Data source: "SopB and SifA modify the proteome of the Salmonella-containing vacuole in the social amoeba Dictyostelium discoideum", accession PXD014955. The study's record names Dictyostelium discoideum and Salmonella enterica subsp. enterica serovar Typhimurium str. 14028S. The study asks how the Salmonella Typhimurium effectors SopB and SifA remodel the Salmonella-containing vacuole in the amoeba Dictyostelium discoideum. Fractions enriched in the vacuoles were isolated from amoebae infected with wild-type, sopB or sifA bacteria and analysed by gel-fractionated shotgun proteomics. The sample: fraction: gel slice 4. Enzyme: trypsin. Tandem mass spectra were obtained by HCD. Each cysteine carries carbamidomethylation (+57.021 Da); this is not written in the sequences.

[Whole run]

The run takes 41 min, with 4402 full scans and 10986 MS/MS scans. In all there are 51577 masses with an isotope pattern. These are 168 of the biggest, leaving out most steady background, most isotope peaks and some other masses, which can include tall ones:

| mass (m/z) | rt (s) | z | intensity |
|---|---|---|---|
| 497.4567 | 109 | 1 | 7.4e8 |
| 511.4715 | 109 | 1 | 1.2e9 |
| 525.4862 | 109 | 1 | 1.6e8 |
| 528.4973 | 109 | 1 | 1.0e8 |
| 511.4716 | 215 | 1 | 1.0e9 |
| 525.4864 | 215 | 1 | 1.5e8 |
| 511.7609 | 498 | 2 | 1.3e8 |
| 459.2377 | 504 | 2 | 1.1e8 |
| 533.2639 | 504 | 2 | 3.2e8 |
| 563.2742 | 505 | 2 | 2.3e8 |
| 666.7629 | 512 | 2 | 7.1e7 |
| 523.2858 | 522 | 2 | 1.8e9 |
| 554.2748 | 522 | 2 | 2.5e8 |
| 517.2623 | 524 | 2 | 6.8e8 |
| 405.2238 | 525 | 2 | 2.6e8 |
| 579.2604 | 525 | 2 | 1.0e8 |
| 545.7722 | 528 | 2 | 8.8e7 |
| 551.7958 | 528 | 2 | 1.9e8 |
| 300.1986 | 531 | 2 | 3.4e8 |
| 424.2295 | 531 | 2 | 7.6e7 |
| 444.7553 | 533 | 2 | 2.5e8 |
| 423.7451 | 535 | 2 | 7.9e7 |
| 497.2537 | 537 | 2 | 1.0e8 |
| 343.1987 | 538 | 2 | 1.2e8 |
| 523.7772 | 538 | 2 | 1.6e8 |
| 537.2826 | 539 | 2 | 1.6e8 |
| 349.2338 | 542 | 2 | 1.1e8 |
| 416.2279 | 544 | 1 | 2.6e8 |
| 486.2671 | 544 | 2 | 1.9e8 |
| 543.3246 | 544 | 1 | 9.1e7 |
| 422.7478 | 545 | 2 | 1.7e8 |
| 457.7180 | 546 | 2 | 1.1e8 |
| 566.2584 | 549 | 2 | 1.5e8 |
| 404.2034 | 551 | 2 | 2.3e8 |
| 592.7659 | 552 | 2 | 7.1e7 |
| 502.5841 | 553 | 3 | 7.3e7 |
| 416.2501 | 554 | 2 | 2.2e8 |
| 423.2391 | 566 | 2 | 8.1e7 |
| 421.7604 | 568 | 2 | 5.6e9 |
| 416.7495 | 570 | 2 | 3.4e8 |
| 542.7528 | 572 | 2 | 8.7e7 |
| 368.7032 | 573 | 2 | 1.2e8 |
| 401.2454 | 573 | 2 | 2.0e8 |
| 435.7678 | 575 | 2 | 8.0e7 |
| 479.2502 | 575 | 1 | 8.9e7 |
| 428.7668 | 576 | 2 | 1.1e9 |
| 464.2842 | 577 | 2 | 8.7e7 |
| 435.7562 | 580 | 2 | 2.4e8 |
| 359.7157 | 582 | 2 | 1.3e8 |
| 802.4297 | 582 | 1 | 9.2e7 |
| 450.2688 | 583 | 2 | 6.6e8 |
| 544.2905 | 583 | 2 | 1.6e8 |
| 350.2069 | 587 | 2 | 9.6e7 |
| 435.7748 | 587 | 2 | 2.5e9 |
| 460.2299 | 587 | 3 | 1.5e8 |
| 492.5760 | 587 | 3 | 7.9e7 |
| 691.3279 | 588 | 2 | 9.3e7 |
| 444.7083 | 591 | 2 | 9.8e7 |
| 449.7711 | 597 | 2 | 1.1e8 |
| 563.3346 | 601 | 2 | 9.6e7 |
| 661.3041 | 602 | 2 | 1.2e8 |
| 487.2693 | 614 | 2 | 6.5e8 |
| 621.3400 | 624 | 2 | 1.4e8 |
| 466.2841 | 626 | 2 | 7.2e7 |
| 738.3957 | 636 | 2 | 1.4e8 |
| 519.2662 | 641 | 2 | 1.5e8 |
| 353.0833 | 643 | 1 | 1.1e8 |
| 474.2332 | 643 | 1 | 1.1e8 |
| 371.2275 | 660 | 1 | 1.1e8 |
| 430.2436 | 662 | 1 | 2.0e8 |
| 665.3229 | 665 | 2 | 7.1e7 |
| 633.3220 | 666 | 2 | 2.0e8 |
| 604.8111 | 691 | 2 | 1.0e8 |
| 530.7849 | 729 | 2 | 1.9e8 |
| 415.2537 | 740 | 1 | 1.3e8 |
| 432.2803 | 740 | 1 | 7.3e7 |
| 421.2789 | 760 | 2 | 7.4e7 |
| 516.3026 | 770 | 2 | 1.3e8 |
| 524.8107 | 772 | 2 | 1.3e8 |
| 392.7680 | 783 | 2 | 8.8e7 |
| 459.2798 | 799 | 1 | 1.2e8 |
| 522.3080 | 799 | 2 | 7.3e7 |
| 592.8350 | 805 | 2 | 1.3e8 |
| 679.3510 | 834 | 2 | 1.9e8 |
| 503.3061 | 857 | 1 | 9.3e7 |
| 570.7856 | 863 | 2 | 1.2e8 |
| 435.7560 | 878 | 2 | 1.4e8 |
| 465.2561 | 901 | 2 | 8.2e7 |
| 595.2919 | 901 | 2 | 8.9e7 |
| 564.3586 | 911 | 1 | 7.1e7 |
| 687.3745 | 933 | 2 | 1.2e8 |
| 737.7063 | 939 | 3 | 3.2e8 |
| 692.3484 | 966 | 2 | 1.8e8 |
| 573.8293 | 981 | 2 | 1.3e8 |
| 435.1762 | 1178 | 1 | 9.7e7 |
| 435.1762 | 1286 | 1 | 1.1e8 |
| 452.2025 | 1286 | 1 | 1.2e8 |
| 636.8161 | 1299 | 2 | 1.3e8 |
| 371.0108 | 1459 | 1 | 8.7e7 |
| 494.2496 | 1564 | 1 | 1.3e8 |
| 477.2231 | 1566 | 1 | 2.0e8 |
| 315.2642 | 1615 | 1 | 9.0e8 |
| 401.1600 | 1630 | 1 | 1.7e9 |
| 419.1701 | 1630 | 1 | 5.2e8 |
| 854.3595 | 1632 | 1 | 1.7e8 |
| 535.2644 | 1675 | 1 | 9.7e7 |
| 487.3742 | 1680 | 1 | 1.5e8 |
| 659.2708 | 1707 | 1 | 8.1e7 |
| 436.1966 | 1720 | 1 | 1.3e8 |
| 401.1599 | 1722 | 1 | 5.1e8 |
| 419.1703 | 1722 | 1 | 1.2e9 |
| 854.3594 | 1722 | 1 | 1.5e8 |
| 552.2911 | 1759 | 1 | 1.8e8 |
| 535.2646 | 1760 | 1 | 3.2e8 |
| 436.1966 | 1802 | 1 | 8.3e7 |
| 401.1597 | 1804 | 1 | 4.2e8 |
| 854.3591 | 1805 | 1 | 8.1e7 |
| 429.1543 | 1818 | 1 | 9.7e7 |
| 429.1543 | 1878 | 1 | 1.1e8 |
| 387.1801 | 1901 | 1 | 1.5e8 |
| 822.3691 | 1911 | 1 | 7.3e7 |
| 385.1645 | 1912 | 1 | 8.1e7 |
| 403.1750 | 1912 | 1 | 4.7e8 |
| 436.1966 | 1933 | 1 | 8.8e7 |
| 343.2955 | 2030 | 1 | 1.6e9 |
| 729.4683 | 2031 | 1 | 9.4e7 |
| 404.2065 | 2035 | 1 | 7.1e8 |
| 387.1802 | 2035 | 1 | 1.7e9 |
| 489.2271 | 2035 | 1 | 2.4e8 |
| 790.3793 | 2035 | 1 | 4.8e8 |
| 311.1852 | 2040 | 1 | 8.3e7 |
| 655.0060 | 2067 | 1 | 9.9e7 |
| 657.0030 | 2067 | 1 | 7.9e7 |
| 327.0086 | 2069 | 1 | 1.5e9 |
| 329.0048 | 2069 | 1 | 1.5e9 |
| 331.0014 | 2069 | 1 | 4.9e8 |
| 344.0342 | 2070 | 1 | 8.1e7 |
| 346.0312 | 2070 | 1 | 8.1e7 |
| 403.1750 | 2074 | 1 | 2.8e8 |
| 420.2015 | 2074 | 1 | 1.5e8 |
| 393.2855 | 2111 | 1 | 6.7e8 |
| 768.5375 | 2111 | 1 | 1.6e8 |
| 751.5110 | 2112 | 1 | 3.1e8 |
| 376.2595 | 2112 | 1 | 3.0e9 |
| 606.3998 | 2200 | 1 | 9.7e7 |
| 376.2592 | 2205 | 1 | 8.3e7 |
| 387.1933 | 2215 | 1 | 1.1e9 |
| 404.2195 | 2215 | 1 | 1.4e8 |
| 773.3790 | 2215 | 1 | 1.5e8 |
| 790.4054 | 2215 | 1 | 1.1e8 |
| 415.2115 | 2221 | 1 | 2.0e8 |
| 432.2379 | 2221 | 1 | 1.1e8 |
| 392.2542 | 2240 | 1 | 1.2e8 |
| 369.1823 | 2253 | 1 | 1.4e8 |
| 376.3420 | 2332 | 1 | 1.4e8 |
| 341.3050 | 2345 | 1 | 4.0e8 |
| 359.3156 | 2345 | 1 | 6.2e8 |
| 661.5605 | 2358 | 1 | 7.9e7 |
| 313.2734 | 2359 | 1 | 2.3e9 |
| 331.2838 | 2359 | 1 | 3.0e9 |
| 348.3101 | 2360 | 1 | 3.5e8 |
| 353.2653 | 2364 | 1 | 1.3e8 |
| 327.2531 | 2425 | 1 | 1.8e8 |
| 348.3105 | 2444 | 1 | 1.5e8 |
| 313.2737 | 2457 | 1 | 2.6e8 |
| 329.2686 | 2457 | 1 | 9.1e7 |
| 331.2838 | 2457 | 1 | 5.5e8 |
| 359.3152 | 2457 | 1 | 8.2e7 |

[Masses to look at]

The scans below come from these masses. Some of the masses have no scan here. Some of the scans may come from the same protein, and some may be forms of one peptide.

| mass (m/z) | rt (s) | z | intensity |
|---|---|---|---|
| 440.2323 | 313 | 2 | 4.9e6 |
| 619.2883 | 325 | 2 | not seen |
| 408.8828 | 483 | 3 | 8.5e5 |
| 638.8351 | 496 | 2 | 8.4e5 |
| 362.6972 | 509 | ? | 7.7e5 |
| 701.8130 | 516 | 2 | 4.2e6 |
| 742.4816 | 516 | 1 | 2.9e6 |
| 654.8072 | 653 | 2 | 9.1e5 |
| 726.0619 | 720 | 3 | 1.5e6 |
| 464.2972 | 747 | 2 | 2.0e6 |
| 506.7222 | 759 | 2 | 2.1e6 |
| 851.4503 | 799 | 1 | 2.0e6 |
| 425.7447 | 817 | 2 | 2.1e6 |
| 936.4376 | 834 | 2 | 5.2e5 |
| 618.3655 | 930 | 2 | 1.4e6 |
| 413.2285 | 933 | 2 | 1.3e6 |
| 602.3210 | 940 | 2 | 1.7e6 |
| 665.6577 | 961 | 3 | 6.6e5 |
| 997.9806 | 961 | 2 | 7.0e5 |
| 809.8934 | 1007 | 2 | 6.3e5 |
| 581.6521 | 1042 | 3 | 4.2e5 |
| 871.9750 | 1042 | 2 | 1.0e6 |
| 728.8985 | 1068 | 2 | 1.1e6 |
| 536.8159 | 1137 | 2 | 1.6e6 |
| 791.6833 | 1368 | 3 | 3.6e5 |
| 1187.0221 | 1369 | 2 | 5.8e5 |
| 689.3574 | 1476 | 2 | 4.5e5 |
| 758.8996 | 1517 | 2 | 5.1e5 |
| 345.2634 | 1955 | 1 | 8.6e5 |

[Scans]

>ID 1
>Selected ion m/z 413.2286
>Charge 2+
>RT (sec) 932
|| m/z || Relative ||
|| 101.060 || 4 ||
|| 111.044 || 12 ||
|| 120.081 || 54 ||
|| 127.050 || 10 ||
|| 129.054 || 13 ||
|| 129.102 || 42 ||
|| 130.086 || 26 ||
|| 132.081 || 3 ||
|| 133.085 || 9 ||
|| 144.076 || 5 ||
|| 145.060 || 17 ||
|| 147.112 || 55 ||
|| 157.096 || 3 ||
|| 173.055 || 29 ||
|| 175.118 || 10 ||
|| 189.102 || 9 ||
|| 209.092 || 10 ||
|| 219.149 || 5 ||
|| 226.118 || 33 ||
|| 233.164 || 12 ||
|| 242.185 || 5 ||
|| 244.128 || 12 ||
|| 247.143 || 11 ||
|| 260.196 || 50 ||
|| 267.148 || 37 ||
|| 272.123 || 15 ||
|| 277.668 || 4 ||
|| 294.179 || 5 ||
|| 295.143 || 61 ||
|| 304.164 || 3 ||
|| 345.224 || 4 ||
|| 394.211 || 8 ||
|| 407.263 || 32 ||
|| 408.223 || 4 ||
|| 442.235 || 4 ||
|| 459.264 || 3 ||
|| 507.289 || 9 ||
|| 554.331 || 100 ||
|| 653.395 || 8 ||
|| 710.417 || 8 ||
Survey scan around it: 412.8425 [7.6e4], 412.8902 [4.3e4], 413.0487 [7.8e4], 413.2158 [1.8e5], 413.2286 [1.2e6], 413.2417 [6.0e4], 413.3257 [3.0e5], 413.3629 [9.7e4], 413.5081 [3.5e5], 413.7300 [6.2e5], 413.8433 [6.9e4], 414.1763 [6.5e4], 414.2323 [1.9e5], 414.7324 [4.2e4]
Peak annotations: 147.112 y1, 260.196 y2, 407.263 y3, 554.331 y4, 277.668 y4++, 653.395 y5, 710.417 y6, 173.055 b2, 272.123 b3, 129.102 y1-H2O, 130.086 y1-NH3, 242.185 y2-H2O, 145.060 a2, 244.128 a3, 157.096 GV internal, 219.149 VF-CO internal, 247.143 VF internal, 267.148 FF-CO internal, 295.143 FF internal, 304.164 GVF internal, 394.211 VFF internal, 408.223 FFI internal, 120.081 immonium F
Peptide candidates:
* DGVFFIK	0.99
From: Autophagy-related protein 27 (DDB_G0292610, Q54CZ8)

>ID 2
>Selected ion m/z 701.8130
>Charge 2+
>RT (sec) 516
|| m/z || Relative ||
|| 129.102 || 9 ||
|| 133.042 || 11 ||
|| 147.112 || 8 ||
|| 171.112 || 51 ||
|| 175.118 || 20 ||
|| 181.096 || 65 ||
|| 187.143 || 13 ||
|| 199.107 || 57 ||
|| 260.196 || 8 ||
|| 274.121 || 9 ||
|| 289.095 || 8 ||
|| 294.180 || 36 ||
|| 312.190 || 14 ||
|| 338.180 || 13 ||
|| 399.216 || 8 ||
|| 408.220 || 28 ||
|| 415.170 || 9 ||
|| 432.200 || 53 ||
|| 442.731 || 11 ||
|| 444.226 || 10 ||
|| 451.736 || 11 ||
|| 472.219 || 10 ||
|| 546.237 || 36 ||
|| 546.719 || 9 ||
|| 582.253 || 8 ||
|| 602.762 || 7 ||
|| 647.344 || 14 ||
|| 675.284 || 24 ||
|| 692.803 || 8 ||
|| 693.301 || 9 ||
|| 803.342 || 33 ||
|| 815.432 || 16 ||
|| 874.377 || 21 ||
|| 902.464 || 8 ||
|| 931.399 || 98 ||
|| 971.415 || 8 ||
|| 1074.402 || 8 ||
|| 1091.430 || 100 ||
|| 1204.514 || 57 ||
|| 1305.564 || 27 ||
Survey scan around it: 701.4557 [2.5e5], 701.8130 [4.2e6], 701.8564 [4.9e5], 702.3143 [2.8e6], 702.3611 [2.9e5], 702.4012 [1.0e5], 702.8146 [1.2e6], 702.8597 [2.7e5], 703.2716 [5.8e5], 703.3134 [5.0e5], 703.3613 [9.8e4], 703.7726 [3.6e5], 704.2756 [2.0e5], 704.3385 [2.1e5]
Peak annotations: 175.118 y1, 432.200 y3, 546.237 y4, 675.284 y5, 803.342 y6, 874.377 y7, 931.399 y8, 1091.430 y9, 1204.514 y10, 602.762 y10++, 1305.564 y11, 199.107 b2, 312.190 b3, 472.219 b4, 971.415 b9, 415.170 y3-NH3, 1074.402 y9-NH3, 181.096 b2-H2O, 294.180 b3-H2O, 171.112 a2, 444.226 a4, 692.803 p-H2O++, 693.301 p-NH3++, 274.121 LC internal, 289.095 CGA internal, 133.042 immonium C(cam)
Peptide candidates:
* PTLCGAQENPCR	0.99
From: Uncharacterized protein (sfbA, Q869Q6)

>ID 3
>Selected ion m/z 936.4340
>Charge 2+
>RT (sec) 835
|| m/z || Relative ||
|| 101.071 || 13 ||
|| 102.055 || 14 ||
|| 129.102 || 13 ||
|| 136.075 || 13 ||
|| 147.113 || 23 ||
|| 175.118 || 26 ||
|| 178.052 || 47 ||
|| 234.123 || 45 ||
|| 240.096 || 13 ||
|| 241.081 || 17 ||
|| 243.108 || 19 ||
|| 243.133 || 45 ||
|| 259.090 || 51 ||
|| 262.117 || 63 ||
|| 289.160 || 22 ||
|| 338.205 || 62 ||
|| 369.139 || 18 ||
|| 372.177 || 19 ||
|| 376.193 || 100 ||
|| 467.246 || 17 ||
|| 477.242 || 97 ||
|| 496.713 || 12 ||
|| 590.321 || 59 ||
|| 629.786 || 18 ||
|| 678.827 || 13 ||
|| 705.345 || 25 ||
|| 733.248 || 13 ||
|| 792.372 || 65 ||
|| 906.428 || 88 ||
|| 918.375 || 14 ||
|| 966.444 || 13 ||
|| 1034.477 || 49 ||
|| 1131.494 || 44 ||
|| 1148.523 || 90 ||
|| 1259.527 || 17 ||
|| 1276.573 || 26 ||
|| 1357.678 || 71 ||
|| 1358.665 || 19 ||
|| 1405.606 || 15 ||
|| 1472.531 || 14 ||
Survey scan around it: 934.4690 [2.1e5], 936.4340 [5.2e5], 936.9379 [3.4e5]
Peak annotations: 175.118 y1, 289.160 y2, 376.193 y3, 477.242 y4, 590.321 y5, 705.345 y6, 792.372 y7, 906.428 y8, 1034.477 y9, 1148.523 y10, 1276.573 y11, 1405.606 y12, 338.205 b3, 467.246 b4, 966.444 b8, 1131.494 y10-NH3, 629.786 y11-H2O++, 241.081 EE-H2O internal, 243.108 QN internal, 243.133 IE internal, 259.090 EE internal, 372.177 IEE internal, 101.071 immonium Q, 102.055 immonium E
Peptide candidates:
* (pyro)-QLIEEQNQNSDLTSNR	0.90
From: Lamin-like protein (lmnB, Q54HI5)

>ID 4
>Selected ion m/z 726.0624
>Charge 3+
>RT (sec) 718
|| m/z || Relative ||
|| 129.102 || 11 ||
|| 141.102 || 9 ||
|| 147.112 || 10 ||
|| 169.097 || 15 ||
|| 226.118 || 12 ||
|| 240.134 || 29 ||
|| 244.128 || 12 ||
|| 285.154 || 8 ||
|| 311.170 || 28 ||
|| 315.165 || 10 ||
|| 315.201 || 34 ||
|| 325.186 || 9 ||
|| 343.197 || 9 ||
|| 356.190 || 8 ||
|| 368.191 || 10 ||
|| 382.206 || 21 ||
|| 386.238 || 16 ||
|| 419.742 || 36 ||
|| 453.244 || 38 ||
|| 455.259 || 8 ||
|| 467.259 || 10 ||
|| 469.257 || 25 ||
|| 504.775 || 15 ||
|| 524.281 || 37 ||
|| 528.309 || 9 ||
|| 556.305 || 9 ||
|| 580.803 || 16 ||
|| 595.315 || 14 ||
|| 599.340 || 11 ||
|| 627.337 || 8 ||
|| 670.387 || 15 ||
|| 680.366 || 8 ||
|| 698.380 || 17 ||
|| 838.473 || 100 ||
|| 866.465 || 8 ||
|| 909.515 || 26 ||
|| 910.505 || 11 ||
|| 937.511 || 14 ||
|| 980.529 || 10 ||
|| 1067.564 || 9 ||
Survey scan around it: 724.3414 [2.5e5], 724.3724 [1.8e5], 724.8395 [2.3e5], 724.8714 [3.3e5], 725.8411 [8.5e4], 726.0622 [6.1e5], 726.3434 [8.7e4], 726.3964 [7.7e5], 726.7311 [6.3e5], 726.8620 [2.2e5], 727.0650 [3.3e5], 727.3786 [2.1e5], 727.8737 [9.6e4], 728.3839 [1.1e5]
Peak annotations: 147.112 y1, 315.201 y3, 386.238 y4, 528.309 y6, 599.340 y7, 670.387 y8, 838.473 y10, 419.742 y10++, 909.515 y11, 455.259 y11++, 1067.564 y13, 244.128 b3, 343.197 b4, 556.305 b7, 627.337 b8, 698.380 b9, 866.465 b11, 937.511 b12, 226.118 b3-H2O, 325.186 b4-H2O, 467.259 b6-H2O, 680.366 b9-H2O, 129.102 a2, 141.102 AP-CO internal, 169.097 AP internal, 240.134 AAP internal, 285.154 AAAA internal, 311.170 AAAP internal, 315.165 GSVA internal, 382.206 PAAAA internal, 453.244 PAAAAA internal
Peptide candidates:
* VGSVAAAAAPAAATSAAPAAAAAAPAK	0.99
From: Large ribosomal subunit protein P2 (rplp2, P22683)

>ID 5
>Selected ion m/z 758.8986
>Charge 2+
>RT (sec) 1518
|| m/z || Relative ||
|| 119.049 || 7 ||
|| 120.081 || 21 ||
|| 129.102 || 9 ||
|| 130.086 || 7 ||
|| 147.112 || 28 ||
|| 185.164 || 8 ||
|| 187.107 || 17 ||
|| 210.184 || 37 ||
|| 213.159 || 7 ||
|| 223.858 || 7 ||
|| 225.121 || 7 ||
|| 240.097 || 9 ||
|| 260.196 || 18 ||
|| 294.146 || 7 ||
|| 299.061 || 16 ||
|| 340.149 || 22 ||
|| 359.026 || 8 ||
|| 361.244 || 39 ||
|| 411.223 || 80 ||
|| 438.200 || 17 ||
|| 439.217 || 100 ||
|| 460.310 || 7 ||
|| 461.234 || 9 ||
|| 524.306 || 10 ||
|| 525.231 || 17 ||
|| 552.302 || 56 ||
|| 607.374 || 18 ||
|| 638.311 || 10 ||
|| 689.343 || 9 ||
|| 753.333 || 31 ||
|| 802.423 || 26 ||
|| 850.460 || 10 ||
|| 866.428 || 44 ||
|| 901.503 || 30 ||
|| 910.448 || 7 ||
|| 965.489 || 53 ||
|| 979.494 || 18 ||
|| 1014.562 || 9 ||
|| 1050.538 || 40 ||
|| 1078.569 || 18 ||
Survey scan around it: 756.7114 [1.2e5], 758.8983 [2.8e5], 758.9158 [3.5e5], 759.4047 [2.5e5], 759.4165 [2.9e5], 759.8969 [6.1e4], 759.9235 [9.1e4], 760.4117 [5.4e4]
Peak annotations: 147.112 y1, 294.146 y2, 438.200 y4, 525.231 y5, 638.311 y6, 753.333 y7, 866.428 y8, 965.489 y9, 1078.569 y10, 225.121 b2, 340.149 b3, 439.217 b4, 552.302 b5, 129.102 y1-H2O, 130.086 y1-NH3, 461.234 y5-CH4SO, 689.343 y7-CH4SO, 802.423 y8-CH4SO, 411.223 a4, 524.306 a5, 185.164 VI-CO internal, 213.159 VI internal
Peptide candidates:
* (pyro)-QLDVIVLDLSGSM(ox)K	0.99
From: Uncharacterized protein (DDB_G0288697, Q54IK3)

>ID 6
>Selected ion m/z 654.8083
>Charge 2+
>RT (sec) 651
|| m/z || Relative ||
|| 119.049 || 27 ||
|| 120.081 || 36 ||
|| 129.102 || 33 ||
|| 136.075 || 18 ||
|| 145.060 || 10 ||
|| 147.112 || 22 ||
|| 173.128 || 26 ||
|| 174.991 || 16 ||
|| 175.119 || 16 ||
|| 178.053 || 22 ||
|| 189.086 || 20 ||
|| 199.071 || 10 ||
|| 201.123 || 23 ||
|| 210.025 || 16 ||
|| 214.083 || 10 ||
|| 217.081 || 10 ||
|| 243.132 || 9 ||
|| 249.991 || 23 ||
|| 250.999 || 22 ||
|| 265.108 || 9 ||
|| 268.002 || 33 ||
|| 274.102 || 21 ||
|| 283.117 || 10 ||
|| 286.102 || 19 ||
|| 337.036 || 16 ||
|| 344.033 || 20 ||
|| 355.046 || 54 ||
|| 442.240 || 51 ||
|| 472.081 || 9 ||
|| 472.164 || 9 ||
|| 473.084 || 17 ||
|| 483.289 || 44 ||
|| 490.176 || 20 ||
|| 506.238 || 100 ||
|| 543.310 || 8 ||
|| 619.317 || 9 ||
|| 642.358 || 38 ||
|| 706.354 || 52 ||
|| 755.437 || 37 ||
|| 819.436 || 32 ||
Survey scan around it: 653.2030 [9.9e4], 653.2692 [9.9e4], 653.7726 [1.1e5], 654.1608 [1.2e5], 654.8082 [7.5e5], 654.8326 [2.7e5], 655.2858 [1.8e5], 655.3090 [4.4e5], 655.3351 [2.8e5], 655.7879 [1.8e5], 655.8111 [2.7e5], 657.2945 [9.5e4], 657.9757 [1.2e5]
Peak annotations: 175.119 y1, 506.238 y4, 619.317 y5, 706.354 y6, 819.436 y7, 217.081 b2, 490.176 b5, 442.240 y4-CH4SO, 642.358 y6-CH4SO, 755.437 y7-CH4SO, 199.071 b2-H2O, 286.102 b3-H2O, 472.164 b5-H2O, 189.086 a2, 274.102 SGE internal
Peptide candidates:
* DTSGELSIPSM(ox)R	0.99
From: Uncharacterized protein (DDB_G0270390, Q55BS3)

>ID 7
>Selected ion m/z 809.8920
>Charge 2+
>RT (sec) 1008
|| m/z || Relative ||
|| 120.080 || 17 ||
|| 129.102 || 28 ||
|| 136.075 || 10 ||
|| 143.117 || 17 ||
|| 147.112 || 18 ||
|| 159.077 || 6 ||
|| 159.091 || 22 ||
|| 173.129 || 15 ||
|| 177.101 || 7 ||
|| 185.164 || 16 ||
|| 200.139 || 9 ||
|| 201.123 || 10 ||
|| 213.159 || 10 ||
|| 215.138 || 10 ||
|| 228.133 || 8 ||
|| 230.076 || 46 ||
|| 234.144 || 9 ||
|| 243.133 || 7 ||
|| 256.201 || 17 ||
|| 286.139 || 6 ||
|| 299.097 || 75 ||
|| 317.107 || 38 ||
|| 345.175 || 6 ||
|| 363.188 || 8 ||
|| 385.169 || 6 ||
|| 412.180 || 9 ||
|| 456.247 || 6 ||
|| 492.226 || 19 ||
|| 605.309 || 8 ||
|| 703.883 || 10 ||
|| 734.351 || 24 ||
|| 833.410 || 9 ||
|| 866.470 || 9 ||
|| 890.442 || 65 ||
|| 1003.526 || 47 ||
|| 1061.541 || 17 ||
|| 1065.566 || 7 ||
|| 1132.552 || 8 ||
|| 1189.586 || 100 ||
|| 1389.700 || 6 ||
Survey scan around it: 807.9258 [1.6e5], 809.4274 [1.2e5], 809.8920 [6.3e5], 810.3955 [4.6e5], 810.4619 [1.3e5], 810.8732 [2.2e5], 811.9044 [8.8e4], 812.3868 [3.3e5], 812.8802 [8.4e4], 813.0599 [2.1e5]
Peak annotations: 147.112 y1, 234.144 y2, 363.188 y3, 492.226 y4, 605.309 y5, 734.351 y6, 833.410 y7, 890.442 y8, 1003.526 y9, 1132.552 y10, 1189.586 y11, 1389.700 y13, 230.076 b2, 317.107 b3, 129.102 y1-H2O, 345.175 y3-H2O, 299.097 b3-H2O, 412.180 b4-H2O, 173.129 SI-CO internal, 201.123 SI internal, 215.138 EL-CO internal, 243.133 EL internal, 286.139 GVE internal
Peptide candidates:
* DNSIGELGVEIEESK	0.99
From: Lamin-like protein (lmnB, Q54HI5)

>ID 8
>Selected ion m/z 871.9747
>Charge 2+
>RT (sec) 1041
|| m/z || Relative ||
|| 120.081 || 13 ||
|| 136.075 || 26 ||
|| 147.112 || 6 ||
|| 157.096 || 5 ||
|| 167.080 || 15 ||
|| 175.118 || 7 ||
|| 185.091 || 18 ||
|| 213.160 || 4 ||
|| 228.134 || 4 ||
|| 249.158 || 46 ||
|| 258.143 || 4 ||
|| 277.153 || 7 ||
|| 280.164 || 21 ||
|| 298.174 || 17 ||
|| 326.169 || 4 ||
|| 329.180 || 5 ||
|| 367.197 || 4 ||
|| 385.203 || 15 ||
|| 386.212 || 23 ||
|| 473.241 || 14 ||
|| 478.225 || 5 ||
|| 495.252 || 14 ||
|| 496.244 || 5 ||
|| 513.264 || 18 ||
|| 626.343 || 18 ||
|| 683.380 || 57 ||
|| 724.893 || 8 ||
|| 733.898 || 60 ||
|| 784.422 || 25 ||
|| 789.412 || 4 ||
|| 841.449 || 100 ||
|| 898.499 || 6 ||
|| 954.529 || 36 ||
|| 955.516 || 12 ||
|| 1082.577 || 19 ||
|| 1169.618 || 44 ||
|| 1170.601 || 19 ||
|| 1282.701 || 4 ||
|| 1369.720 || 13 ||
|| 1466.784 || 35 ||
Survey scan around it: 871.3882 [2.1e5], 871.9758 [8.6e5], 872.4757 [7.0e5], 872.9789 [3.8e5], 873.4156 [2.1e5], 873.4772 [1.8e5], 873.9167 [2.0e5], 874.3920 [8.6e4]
Peak annotations: 175.118 y1, 386.212 y3, 473.241 y4, 683.380 y6, 784.422 y7, 841.449 y8, 954.529 y9, 1082.577 y10, 1169.618 y11, 1282.701 y12, 1369.720 y13, 1466.784 y14, 733.898 y14++, 277.153 b2, 789.412 b7, 724.893 y14-H2O++, 249.158 a2, 157.096 PS-CO internal, 167.080 PS-H2O internal, 185.091 PS internal, 280.164 IPS-H2O internal, 298.174 IPS internal, 329.180 LSQ internal, 385.203 PSLS internal, 513.264 PSLSQ internal, 626.343 PSLSQI internal, 136.075 immonium Y
Peptide candidates:
* YIPSLSQIGTPLSPNR	0.99
From: Lamin-like protein (lmnB, Q54HI5)

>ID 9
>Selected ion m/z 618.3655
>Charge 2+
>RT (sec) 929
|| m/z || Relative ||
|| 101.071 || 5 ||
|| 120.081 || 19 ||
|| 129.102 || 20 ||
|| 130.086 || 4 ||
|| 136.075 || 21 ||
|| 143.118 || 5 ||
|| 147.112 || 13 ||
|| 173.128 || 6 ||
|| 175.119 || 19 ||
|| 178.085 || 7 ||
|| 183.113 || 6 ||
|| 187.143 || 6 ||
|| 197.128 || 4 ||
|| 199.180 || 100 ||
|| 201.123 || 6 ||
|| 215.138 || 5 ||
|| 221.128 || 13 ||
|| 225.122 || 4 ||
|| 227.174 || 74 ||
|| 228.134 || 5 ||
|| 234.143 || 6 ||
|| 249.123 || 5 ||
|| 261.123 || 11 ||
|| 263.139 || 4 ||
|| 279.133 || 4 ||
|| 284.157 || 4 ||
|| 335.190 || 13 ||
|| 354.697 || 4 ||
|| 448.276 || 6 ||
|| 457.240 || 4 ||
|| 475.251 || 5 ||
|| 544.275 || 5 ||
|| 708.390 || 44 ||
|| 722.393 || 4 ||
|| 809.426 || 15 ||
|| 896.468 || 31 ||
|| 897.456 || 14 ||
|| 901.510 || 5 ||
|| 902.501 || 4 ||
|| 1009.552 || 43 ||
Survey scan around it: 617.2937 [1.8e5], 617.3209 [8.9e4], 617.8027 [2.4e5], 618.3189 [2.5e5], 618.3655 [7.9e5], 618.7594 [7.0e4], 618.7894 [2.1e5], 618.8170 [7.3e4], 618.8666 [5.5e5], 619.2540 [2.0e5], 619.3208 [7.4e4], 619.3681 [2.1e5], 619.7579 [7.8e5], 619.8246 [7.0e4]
Peak annotations: 147.112 y1, 234.143 y2, 335.190 y3, 448.276 y4, 708.390 y6, 354.697 y6++, 896.468 y8, 1009.552 y9, 227.174 b2, 129.102 y1-H2O, 130.086 y1-NH3, 199.180 a2, 173.128 LS-CO internal, 183.113 LS-H2O internal, 187.143 LT-CO internal, 197.128 LT-H2O internal, 201.123 LS internal, 215.138 LT internal, 261.123 PY internal, 475.251 TPYL internal, 136.075 immonium Y
Peptide candidates:
* LLLSTPYLTSK	0.99
From: Uncharacterized protein (DDB_G0270390, Q55BS3)

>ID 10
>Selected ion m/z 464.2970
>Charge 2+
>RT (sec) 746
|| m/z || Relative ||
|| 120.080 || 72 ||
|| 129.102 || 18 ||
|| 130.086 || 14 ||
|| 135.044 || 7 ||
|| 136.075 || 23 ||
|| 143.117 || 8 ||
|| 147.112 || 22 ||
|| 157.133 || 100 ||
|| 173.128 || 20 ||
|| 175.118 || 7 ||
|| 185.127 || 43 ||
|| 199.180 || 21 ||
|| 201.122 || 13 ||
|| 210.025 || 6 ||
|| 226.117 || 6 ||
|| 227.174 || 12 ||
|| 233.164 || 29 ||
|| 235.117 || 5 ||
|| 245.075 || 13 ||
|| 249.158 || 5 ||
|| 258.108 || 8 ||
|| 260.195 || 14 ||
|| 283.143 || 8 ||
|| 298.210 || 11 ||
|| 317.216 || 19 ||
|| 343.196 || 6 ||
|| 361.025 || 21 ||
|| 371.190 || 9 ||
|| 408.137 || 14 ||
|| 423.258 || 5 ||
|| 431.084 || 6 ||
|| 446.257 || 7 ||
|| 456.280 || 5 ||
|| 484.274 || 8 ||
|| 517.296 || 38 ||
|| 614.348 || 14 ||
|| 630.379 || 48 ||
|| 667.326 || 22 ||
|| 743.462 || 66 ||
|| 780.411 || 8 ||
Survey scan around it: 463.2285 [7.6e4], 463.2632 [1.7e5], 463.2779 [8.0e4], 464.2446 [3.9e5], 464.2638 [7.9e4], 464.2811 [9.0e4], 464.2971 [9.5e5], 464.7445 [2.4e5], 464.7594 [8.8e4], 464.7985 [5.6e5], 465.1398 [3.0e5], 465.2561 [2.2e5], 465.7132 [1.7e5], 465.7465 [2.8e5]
Peak annotations: 147.112 y1, 260.195 y2, 317.216 y3, 446.257 y4, 517.296 y5, 630.379 y6, 743.462 y7, 185.127 b2, 298.210 b3, 129.102 y1-H2O, 130.086 y1-NH3, 157.133 a2, 199.180 II-CO internal, 227.174 II internal, 258.108 AEG internal, 371.190 LAEG internal
Peptide candidates:
* AIILAEGIK	0.99
From: Glycine dehydrogenase (decarboxylating), mitochondrial (gcvP, Q54KM7)

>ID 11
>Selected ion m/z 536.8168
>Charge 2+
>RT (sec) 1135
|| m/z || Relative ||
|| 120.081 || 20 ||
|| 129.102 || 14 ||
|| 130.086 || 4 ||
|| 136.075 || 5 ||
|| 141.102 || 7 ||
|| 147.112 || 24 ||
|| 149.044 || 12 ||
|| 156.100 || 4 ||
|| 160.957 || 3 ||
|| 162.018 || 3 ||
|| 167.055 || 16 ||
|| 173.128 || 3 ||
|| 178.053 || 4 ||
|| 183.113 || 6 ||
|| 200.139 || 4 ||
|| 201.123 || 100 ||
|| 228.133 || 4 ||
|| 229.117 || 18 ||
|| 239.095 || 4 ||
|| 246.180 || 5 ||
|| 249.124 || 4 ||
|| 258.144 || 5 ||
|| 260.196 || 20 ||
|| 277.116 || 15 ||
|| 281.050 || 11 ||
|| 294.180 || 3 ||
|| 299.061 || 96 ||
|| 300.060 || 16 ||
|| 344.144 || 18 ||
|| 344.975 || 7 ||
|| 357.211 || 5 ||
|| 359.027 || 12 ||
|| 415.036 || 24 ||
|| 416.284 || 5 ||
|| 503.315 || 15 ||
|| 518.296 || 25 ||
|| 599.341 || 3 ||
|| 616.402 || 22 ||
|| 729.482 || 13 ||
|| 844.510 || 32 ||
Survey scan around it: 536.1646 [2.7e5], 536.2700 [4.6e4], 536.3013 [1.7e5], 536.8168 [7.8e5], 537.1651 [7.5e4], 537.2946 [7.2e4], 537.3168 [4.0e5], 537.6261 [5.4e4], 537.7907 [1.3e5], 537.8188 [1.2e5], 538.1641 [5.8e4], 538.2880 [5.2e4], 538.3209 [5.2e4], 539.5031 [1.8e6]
Peak annotations: 147.112 y1, 246.180 y2, 416.284 y4, 503.315 y5, 616.402 y6, 729.482 y7, 844.510 y8, 229.117 b2, 344.144 b3, 129.102 y1-H2O, 130.086 y1-NH3, 201.123 a2, 258.144 ISG internal, 357.211 SGLV internal
Peptide candidates:
* DIDLISGLVK	0.99
From: Mitochondrial escape protein 2 C-terminal domain-containing protein (DDB_G0293828, Q54B92)

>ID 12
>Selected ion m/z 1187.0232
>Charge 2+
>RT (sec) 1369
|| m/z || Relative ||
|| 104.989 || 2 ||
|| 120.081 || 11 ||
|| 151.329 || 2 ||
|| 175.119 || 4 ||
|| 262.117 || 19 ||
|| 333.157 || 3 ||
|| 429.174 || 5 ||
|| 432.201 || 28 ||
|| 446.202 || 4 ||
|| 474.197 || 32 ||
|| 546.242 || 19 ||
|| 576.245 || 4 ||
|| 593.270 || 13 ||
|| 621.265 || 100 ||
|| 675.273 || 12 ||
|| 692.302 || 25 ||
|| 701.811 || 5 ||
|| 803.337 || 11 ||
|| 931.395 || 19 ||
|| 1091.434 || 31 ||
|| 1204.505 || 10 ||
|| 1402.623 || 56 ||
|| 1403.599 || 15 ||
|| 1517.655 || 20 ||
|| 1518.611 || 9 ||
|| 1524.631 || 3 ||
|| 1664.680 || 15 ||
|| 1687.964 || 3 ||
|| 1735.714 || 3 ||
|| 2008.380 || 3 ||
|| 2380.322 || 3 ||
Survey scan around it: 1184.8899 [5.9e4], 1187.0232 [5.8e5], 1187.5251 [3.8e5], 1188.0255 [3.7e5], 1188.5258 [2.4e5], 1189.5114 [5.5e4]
Against scan 2, the neutral mass is about 970.42 Da heavier. Recurring here: that scan's y1, y3, y4, y6, y8, y9 and y10.
Peak annotations: 175.119 y1, 432.201 y3, 546.242 y4, 803.337 y6, 931.395 y8, 1091.434 y9, 1204.505 y10, 1402.623 y12, 701.811 y12++, 1517.655 y13, 474.197 b4-NH3, 621.265 b5-NH3, 692.302 b6-NH3, 262.117 FN internal, 333.157 NFA internal, 120.081 immonium F
Peptide candidates:
* QTFNFAFDPTLCGAQENPCR	0.90
From: Uncharacterized protein (sfbA, Q869Q6)

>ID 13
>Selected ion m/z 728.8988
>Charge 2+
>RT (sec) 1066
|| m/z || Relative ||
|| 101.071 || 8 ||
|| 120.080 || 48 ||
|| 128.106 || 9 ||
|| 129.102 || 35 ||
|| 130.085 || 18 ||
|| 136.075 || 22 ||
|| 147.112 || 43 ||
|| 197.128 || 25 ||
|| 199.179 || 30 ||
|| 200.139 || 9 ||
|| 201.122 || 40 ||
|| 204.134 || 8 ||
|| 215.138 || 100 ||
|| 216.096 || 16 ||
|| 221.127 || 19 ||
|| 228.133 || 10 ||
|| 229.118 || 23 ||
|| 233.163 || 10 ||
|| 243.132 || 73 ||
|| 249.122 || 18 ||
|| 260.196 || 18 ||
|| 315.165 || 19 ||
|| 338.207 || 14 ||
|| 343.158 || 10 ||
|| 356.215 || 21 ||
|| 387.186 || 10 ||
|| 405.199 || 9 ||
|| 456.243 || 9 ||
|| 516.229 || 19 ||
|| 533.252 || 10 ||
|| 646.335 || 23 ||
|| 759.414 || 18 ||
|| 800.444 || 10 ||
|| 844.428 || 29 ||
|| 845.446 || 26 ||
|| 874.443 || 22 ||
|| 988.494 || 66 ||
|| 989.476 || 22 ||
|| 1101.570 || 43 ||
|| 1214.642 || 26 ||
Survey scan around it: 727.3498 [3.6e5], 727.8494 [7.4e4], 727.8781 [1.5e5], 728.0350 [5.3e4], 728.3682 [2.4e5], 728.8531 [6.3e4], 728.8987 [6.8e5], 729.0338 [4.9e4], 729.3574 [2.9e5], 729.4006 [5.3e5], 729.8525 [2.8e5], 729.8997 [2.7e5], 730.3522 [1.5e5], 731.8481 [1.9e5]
Peak annotations: 147.112 y1, 405.199 y3, 533.252 y4, 646.335 y5, 759.414 y6, 874.443 y7, 988.494 y8, 1101.570 y9, 1214.642 y10, 243.132 b2, 356.215 b3, 129.102 y1-H2O, 130.085 y1-NH3, 387.186 y3-H2O, 516.229 y4-NH3, 338.207 b3-H2O, 215.138 a2, 200.139 IN-CO internal, 201.122 DL-CO internal, 228.133 IN internal, 229.118 DL internal, 343.158 IND internal, 456.243 IIND internal, 101.071 immonium Q
Peptide candidates:
* EIIINDLLQEEK	0.99
From: RNA polymerase II-associated factor 1 (paf1, Q55E33)

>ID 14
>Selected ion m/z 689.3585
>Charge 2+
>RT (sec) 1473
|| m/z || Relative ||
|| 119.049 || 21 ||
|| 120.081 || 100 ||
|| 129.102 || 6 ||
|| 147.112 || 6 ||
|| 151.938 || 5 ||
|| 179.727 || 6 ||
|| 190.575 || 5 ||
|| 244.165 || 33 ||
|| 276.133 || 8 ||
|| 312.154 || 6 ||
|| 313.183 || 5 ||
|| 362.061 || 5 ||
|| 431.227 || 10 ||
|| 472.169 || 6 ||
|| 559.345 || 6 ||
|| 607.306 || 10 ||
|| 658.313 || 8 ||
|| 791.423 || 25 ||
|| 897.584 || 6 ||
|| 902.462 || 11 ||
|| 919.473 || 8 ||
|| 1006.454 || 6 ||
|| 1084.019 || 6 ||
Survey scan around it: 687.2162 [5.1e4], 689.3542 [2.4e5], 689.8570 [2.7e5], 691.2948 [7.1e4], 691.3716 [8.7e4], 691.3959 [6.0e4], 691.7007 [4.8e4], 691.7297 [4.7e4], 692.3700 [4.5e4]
Peak annotations: 147.112 y1, 244.165 y2, 607.306 y5, 791.423 y7, 919.473 y8, 312.154 b3, 658.313 b6, 129.102 y1-H2O, 902.462 y8-NH3, 276.133 FQ internal, 313.183 QAL internal, 120.081 immonium F
Peptide candidates:
* (pyro)-QSIFQALDTFPK	0.99
From: Glycine dehydrogenase (decarboxylating), mitochondrial (gcvP, Q54KM7)

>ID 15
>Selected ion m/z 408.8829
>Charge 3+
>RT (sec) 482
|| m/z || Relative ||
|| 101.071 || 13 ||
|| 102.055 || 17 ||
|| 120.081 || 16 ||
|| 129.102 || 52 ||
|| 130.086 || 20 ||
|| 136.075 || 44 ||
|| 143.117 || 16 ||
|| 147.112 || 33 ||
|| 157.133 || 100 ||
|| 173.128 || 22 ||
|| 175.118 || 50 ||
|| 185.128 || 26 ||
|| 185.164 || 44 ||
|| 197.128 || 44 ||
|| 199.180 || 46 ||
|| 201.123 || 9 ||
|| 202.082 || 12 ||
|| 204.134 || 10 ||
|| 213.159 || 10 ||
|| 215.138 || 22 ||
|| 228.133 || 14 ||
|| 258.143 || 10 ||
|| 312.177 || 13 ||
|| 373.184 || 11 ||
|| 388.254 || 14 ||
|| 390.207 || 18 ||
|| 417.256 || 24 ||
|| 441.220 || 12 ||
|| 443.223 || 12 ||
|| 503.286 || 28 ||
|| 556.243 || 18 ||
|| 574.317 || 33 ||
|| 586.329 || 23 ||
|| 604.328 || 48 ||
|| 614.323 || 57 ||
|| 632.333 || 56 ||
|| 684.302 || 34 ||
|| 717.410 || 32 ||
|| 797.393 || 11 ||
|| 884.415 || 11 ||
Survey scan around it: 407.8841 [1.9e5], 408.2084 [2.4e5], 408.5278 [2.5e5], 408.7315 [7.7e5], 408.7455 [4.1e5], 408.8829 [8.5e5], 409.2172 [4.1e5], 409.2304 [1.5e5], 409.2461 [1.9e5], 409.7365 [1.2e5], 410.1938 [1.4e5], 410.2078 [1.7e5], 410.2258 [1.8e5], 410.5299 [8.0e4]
Peak annotations: 175.118 y1, 312.177 y2, 441.220 y3, 556.243 y4, 684.302 y5, 797.393 y6, 884.415 y7, 199.180 a2, 101.071 immonium Q, 102.055 immonium E
Peptide candidates:
* IINSLQDEHR	0.99
From: Eukaryotic translation initiation factor 3 subunit A (eif3A, Q86B20)

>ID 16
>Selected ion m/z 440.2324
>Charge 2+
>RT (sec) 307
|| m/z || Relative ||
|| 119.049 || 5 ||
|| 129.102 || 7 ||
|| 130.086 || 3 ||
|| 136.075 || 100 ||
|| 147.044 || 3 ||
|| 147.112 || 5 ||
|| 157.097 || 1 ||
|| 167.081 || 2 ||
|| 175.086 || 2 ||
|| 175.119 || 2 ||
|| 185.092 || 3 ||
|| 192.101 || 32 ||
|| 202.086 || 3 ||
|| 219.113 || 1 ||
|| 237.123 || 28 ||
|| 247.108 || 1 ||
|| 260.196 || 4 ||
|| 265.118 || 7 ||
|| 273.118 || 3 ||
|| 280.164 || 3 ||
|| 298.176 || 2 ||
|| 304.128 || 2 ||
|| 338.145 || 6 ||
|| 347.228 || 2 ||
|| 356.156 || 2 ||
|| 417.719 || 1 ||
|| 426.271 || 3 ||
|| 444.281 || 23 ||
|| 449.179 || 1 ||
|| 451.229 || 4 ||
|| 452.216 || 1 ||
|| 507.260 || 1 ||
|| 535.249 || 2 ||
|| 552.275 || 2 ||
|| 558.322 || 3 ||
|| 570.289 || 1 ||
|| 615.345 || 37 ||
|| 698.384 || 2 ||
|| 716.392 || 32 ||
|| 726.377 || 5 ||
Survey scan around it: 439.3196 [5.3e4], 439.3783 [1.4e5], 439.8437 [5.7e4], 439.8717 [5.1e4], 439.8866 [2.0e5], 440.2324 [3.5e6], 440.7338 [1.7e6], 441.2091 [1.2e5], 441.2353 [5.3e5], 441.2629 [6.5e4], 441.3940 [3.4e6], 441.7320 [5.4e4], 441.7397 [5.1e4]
Peak annotations: 147.112 y1, 260.196 y2, 347.228 y3, 444.281 y4, 558.322 y5, 615.345 y6, 716.392 y7, 265.118 b2, 129.102 y1-H2O, 130.086 y1-NH3, 426.271 y4-H2O, 698.384 y7-H2O, 247.108 b2-H2O, 304.128 b3-H2O, 237.123 a2, 157.097 PS-CO internal, 167.081 PS-H2O internal, 185.092 PS internal, 273.118 TGN internal, 280.164 PSI-H2O internal, 298.176 PSI internal, 356.156 GNPS internal, 136.075 immonium Y
Peptide candidates:
* YTGNPSIK	0.99
From: Uncharacterized protein (sfbA, Q869Q6)

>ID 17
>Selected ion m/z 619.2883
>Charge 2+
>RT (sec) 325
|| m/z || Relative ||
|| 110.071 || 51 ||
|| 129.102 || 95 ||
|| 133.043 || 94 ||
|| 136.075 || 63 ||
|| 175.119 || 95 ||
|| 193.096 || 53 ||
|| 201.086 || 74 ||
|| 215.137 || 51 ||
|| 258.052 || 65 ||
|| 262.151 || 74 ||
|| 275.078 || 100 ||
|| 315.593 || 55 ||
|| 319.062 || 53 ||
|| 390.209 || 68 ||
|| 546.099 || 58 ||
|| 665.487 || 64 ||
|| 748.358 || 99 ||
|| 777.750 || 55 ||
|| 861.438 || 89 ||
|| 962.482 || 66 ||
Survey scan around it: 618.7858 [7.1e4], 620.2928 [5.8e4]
Peak annotations: 175.119 y1, 390.209 y3, 748.358 y6, 861.438 y7, 962.482 y8, 275.078 b2, 258.052 b2-NH3, 133.043 a1, 215.137 TL internal
Peptide candidates:
* CNTLQTETNR with an M+1 precursor	0.99
From: Lamin-like protein (lmnB, Q54HI5)

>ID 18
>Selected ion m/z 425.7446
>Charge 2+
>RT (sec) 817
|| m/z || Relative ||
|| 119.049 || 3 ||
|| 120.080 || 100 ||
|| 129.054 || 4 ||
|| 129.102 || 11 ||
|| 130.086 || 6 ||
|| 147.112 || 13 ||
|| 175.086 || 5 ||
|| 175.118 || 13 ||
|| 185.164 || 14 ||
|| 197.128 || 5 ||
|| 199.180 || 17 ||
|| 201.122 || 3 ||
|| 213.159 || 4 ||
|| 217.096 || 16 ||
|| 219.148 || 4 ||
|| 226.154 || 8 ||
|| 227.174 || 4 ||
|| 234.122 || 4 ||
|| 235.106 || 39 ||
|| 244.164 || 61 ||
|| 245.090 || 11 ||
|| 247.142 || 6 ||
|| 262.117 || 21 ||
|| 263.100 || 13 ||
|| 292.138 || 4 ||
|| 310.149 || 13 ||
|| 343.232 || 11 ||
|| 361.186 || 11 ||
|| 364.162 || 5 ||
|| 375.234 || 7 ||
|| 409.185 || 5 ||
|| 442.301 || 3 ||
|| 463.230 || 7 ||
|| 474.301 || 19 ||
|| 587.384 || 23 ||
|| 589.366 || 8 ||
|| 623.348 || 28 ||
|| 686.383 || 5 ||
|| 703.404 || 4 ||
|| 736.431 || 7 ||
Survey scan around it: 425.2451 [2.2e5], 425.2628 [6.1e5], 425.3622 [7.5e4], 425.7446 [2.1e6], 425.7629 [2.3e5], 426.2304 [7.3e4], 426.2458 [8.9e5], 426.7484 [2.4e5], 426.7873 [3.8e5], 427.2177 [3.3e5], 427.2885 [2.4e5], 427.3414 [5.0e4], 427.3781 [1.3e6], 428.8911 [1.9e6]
Peak annotations: 147.112 y1, 244.164 y2, 343.232 y3, 442.301 y4, 589.366 y5, 703.404 y6, 262.117 b2, 409.185 b3, 129.102 y1-H2O, 130.086 y1-NH3, 226.154 y2-H2O, 686.383 y6-NH3, 245.090 b2-NH3, 234.122 a2, 197.128 VP internal, 219.148 FV-CO internal, 247.142 FV internal, 361.186 NFV internal, 120.080 immonium F
Peptide candidates:
* FNFVVPK	0.99
From: Uncharacterized protein (DDB_G0270390, Q55BS3)

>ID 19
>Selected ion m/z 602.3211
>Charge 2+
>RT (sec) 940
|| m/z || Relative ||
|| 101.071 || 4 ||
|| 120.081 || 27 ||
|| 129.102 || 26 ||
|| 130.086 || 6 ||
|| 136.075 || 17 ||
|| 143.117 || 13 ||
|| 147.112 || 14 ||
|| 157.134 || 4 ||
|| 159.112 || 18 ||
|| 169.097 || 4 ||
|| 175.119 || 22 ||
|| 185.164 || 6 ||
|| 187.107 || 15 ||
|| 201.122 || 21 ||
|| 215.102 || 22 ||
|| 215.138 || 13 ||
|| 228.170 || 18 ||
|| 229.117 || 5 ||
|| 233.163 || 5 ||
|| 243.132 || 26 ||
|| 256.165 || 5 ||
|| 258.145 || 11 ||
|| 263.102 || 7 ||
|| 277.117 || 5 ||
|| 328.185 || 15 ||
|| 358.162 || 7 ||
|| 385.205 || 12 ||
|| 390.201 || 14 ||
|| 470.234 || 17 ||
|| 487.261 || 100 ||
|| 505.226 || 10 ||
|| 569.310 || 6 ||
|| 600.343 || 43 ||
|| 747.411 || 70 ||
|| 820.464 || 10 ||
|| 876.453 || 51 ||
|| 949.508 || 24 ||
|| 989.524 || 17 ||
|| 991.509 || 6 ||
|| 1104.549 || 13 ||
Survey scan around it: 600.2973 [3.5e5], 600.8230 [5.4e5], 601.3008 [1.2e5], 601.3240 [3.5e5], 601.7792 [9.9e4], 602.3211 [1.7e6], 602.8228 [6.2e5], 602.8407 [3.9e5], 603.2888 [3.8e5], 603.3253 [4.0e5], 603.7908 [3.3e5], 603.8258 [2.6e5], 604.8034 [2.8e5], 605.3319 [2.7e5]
Peak annotations: 175.119 y1, 487.261 y4, 600.343 y5, 747.411 y6, 876.453 y7, 215.102 b2, 328.185 b3, 470.234 y4-NH3, 187.107 a2, 201.122 DI-CO internal, 215.138 IE-CO internal, 229.117 DI internal, 243.132 IE internal, 277.117 EF internal, 390.201 IEF internal, 505.226 DIEF internal, 120.081 immonium F
Peptide candidates:
* VDIEFLPTNR	0.99
From: Actin-binding protein F (abpF, Q54ET6)

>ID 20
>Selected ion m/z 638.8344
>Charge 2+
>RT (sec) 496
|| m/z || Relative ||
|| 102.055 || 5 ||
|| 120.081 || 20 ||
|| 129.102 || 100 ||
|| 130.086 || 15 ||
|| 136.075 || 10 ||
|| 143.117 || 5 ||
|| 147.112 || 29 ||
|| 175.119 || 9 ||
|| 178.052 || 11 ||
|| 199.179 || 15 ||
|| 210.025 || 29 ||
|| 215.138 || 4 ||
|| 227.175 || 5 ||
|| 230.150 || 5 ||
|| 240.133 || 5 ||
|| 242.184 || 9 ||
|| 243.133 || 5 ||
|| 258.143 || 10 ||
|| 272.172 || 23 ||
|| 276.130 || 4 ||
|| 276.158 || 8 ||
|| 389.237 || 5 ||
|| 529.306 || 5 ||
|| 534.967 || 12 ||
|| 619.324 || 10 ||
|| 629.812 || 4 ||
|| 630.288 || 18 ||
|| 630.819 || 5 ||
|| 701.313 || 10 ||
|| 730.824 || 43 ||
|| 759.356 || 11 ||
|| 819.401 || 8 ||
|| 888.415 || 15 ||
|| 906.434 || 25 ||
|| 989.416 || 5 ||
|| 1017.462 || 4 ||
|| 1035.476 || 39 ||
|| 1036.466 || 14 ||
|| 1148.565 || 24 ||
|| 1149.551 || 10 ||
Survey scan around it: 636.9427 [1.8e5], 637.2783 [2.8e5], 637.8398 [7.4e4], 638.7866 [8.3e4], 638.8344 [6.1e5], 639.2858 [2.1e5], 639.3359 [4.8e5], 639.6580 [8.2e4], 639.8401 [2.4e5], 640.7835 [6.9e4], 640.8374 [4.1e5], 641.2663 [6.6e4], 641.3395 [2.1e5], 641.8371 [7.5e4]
Peak annotations: 147.112 y1, 276.158 y2, 389.237 y3, 619.324 y5, 819.401 y7, 906.434 y8, 1035.476 y9, 1148.565 y10, 242.184 b2, 888.415 b8, 129.102 y1-H2O, 130.086 y1-NH3, 258.143 y2-H2O, 1017.462 y9-H2O, 102.055 immonium E
Peptide candidates:
* KLESAETELEK	0.99
From: Lamin-like protein (lmnB, Q54HI5)

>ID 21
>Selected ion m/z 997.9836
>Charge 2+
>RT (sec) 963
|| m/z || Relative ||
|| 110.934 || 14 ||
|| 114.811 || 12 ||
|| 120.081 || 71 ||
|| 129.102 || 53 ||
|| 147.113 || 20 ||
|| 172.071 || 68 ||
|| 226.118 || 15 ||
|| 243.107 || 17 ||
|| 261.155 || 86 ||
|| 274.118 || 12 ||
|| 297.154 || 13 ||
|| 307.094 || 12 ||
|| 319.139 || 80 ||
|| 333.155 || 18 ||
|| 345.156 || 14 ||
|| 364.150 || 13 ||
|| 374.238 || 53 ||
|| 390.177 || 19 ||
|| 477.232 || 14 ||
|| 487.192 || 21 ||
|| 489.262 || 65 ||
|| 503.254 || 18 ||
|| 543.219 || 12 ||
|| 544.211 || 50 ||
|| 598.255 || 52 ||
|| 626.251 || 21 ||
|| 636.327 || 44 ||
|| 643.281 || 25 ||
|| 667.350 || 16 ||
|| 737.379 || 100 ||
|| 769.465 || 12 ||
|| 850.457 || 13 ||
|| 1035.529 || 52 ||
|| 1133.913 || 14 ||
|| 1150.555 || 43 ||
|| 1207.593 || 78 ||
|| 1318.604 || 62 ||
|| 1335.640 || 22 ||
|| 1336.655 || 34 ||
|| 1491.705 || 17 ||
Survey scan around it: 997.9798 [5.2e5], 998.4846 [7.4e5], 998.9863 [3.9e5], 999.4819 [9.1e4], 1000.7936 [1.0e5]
Peak annotations: 147.113 y1, 261.155 y2, 374.238 y3, 489.262 y4, 636.327 y5, 737.379 y6, 850.457 y7, 1035.529 y9, 1150.555 y10, 1207.593 y11, 1335.640 y12, 172.071 b2, 319.139 b3, 390.177 b4, 129.102 y1-H2O, 1318.604 y12-NH3, 487.192 b5-NH3, 543.219 b6-H2O, 544.211 b6-NH3, 643.281 b7-NH3, 243.107 ANG internal, 333.155 NFA internal, 364.150 TFD internal, 477.232 ITFD internal, 120.081 immonium F, 1336.655 y12 iso1
Peptide candidates:
* GNFANGVQGN(deam)GQITFDINK	0.98
From: Uncharacterized protein (sfbA, Q869Q6)

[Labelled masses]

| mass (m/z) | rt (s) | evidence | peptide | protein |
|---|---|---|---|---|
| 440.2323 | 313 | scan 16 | YTGNPSIK | sfbA |
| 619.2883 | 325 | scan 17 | CNTLQTETNR with an M+1 precursor | lmnB |
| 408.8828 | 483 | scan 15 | IINSLQDEHR | eif3A |
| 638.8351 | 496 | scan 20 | KLESAETELEK | lmnB |
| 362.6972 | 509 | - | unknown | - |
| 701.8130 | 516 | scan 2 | PTLCGAQENPCR | sfbA |
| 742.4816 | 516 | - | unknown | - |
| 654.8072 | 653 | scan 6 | DTSGELSIPSM(ox)R | Uncharacterized protein (Q55BS3) |
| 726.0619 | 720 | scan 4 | VGSVAAAAAPAAATSAAPAAAAAAPAK | rplp2 |
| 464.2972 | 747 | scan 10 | AIILAEGIK | gcvP |
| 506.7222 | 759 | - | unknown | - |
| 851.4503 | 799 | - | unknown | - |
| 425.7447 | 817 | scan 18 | FNFVVPK | Uncharacterized protein (Q55BS3) |
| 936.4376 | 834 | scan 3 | (pyro)-QLIEEQNQNSDLTSNR | lmnB |
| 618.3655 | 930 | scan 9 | LLLSTPYLTSK | Uncharacterized protein (Q55BS3) |
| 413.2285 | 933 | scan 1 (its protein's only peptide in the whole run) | DGVFFIK | Autophagy-related protein 27 (Q54CZ8) (rests on one peptide) |
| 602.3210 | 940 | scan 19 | VDIEFLPTNR | abpF |
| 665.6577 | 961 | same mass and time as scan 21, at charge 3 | GNFANGVQGN(deam)GQITFDINK | sfbA |
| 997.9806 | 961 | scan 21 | GNFANGVQGN(deam)GQITFDINK | sfbA |
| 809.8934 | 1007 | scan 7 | DNSIGELGVEIEESK | lmnB |
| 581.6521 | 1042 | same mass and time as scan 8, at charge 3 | YIPSLSQIGTPLSPNR | lmnB |
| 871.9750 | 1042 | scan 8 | YIPSLSQIGTPLSPNR | lmnB |
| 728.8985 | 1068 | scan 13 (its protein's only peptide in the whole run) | EIIINDLLQEEK | paf1 (rests on one peptide) |
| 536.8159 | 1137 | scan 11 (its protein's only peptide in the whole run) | DIDLISGLVK | Mitochondrial escape protein 2 C-terminal domain-containing protein (Q54B92) (rests on one peptide) |
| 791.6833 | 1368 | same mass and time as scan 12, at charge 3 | QTFNFAFDPTLCGAQENPCR | sfbA |
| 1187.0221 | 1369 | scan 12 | QTFNFAFDPTLCGAQENPCR | sfbA |
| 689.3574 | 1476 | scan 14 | (pyro)-QSIFQALDTFPK | gcvP |
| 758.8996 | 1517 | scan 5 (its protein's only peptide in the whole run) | (pyro)-QLDVIVLDLSGSM(ox)K | Uncharacterized protein (Q54IK3) (rests on one peptide) |
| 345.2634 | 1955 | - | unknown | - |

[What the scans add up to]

- Scans 2, 12, 16 and 21: 4 peptides of Uncharacterized protein (sfbA, Q869Q6). These scans cover residues 20-39, 251-258 and 291-309 of its 625 residues.
- Scans 3, 7, 8, 17 and 20: 5 peptides of Lamin-like protein (lmnB, Q54HI5). These scans cover residues 110-125, 149-159, 188-203, 425-439 and 470-479 of its 716 residues.
- Scans 6, 9 and 18: 3 peptides of Uncharacterized protein (DDB_G0270390, Q55BS3). These scans cover residues 145-155, 385-396 and 577-583 of its 746 residues.
- Scans 10 and 14: 2 peptides of Glycine dehydrogenase (decarboxylating), mitochondrial (gcvP, Q54KM7). These scans cover residues 25-36 and 398-406 of its 994 residues.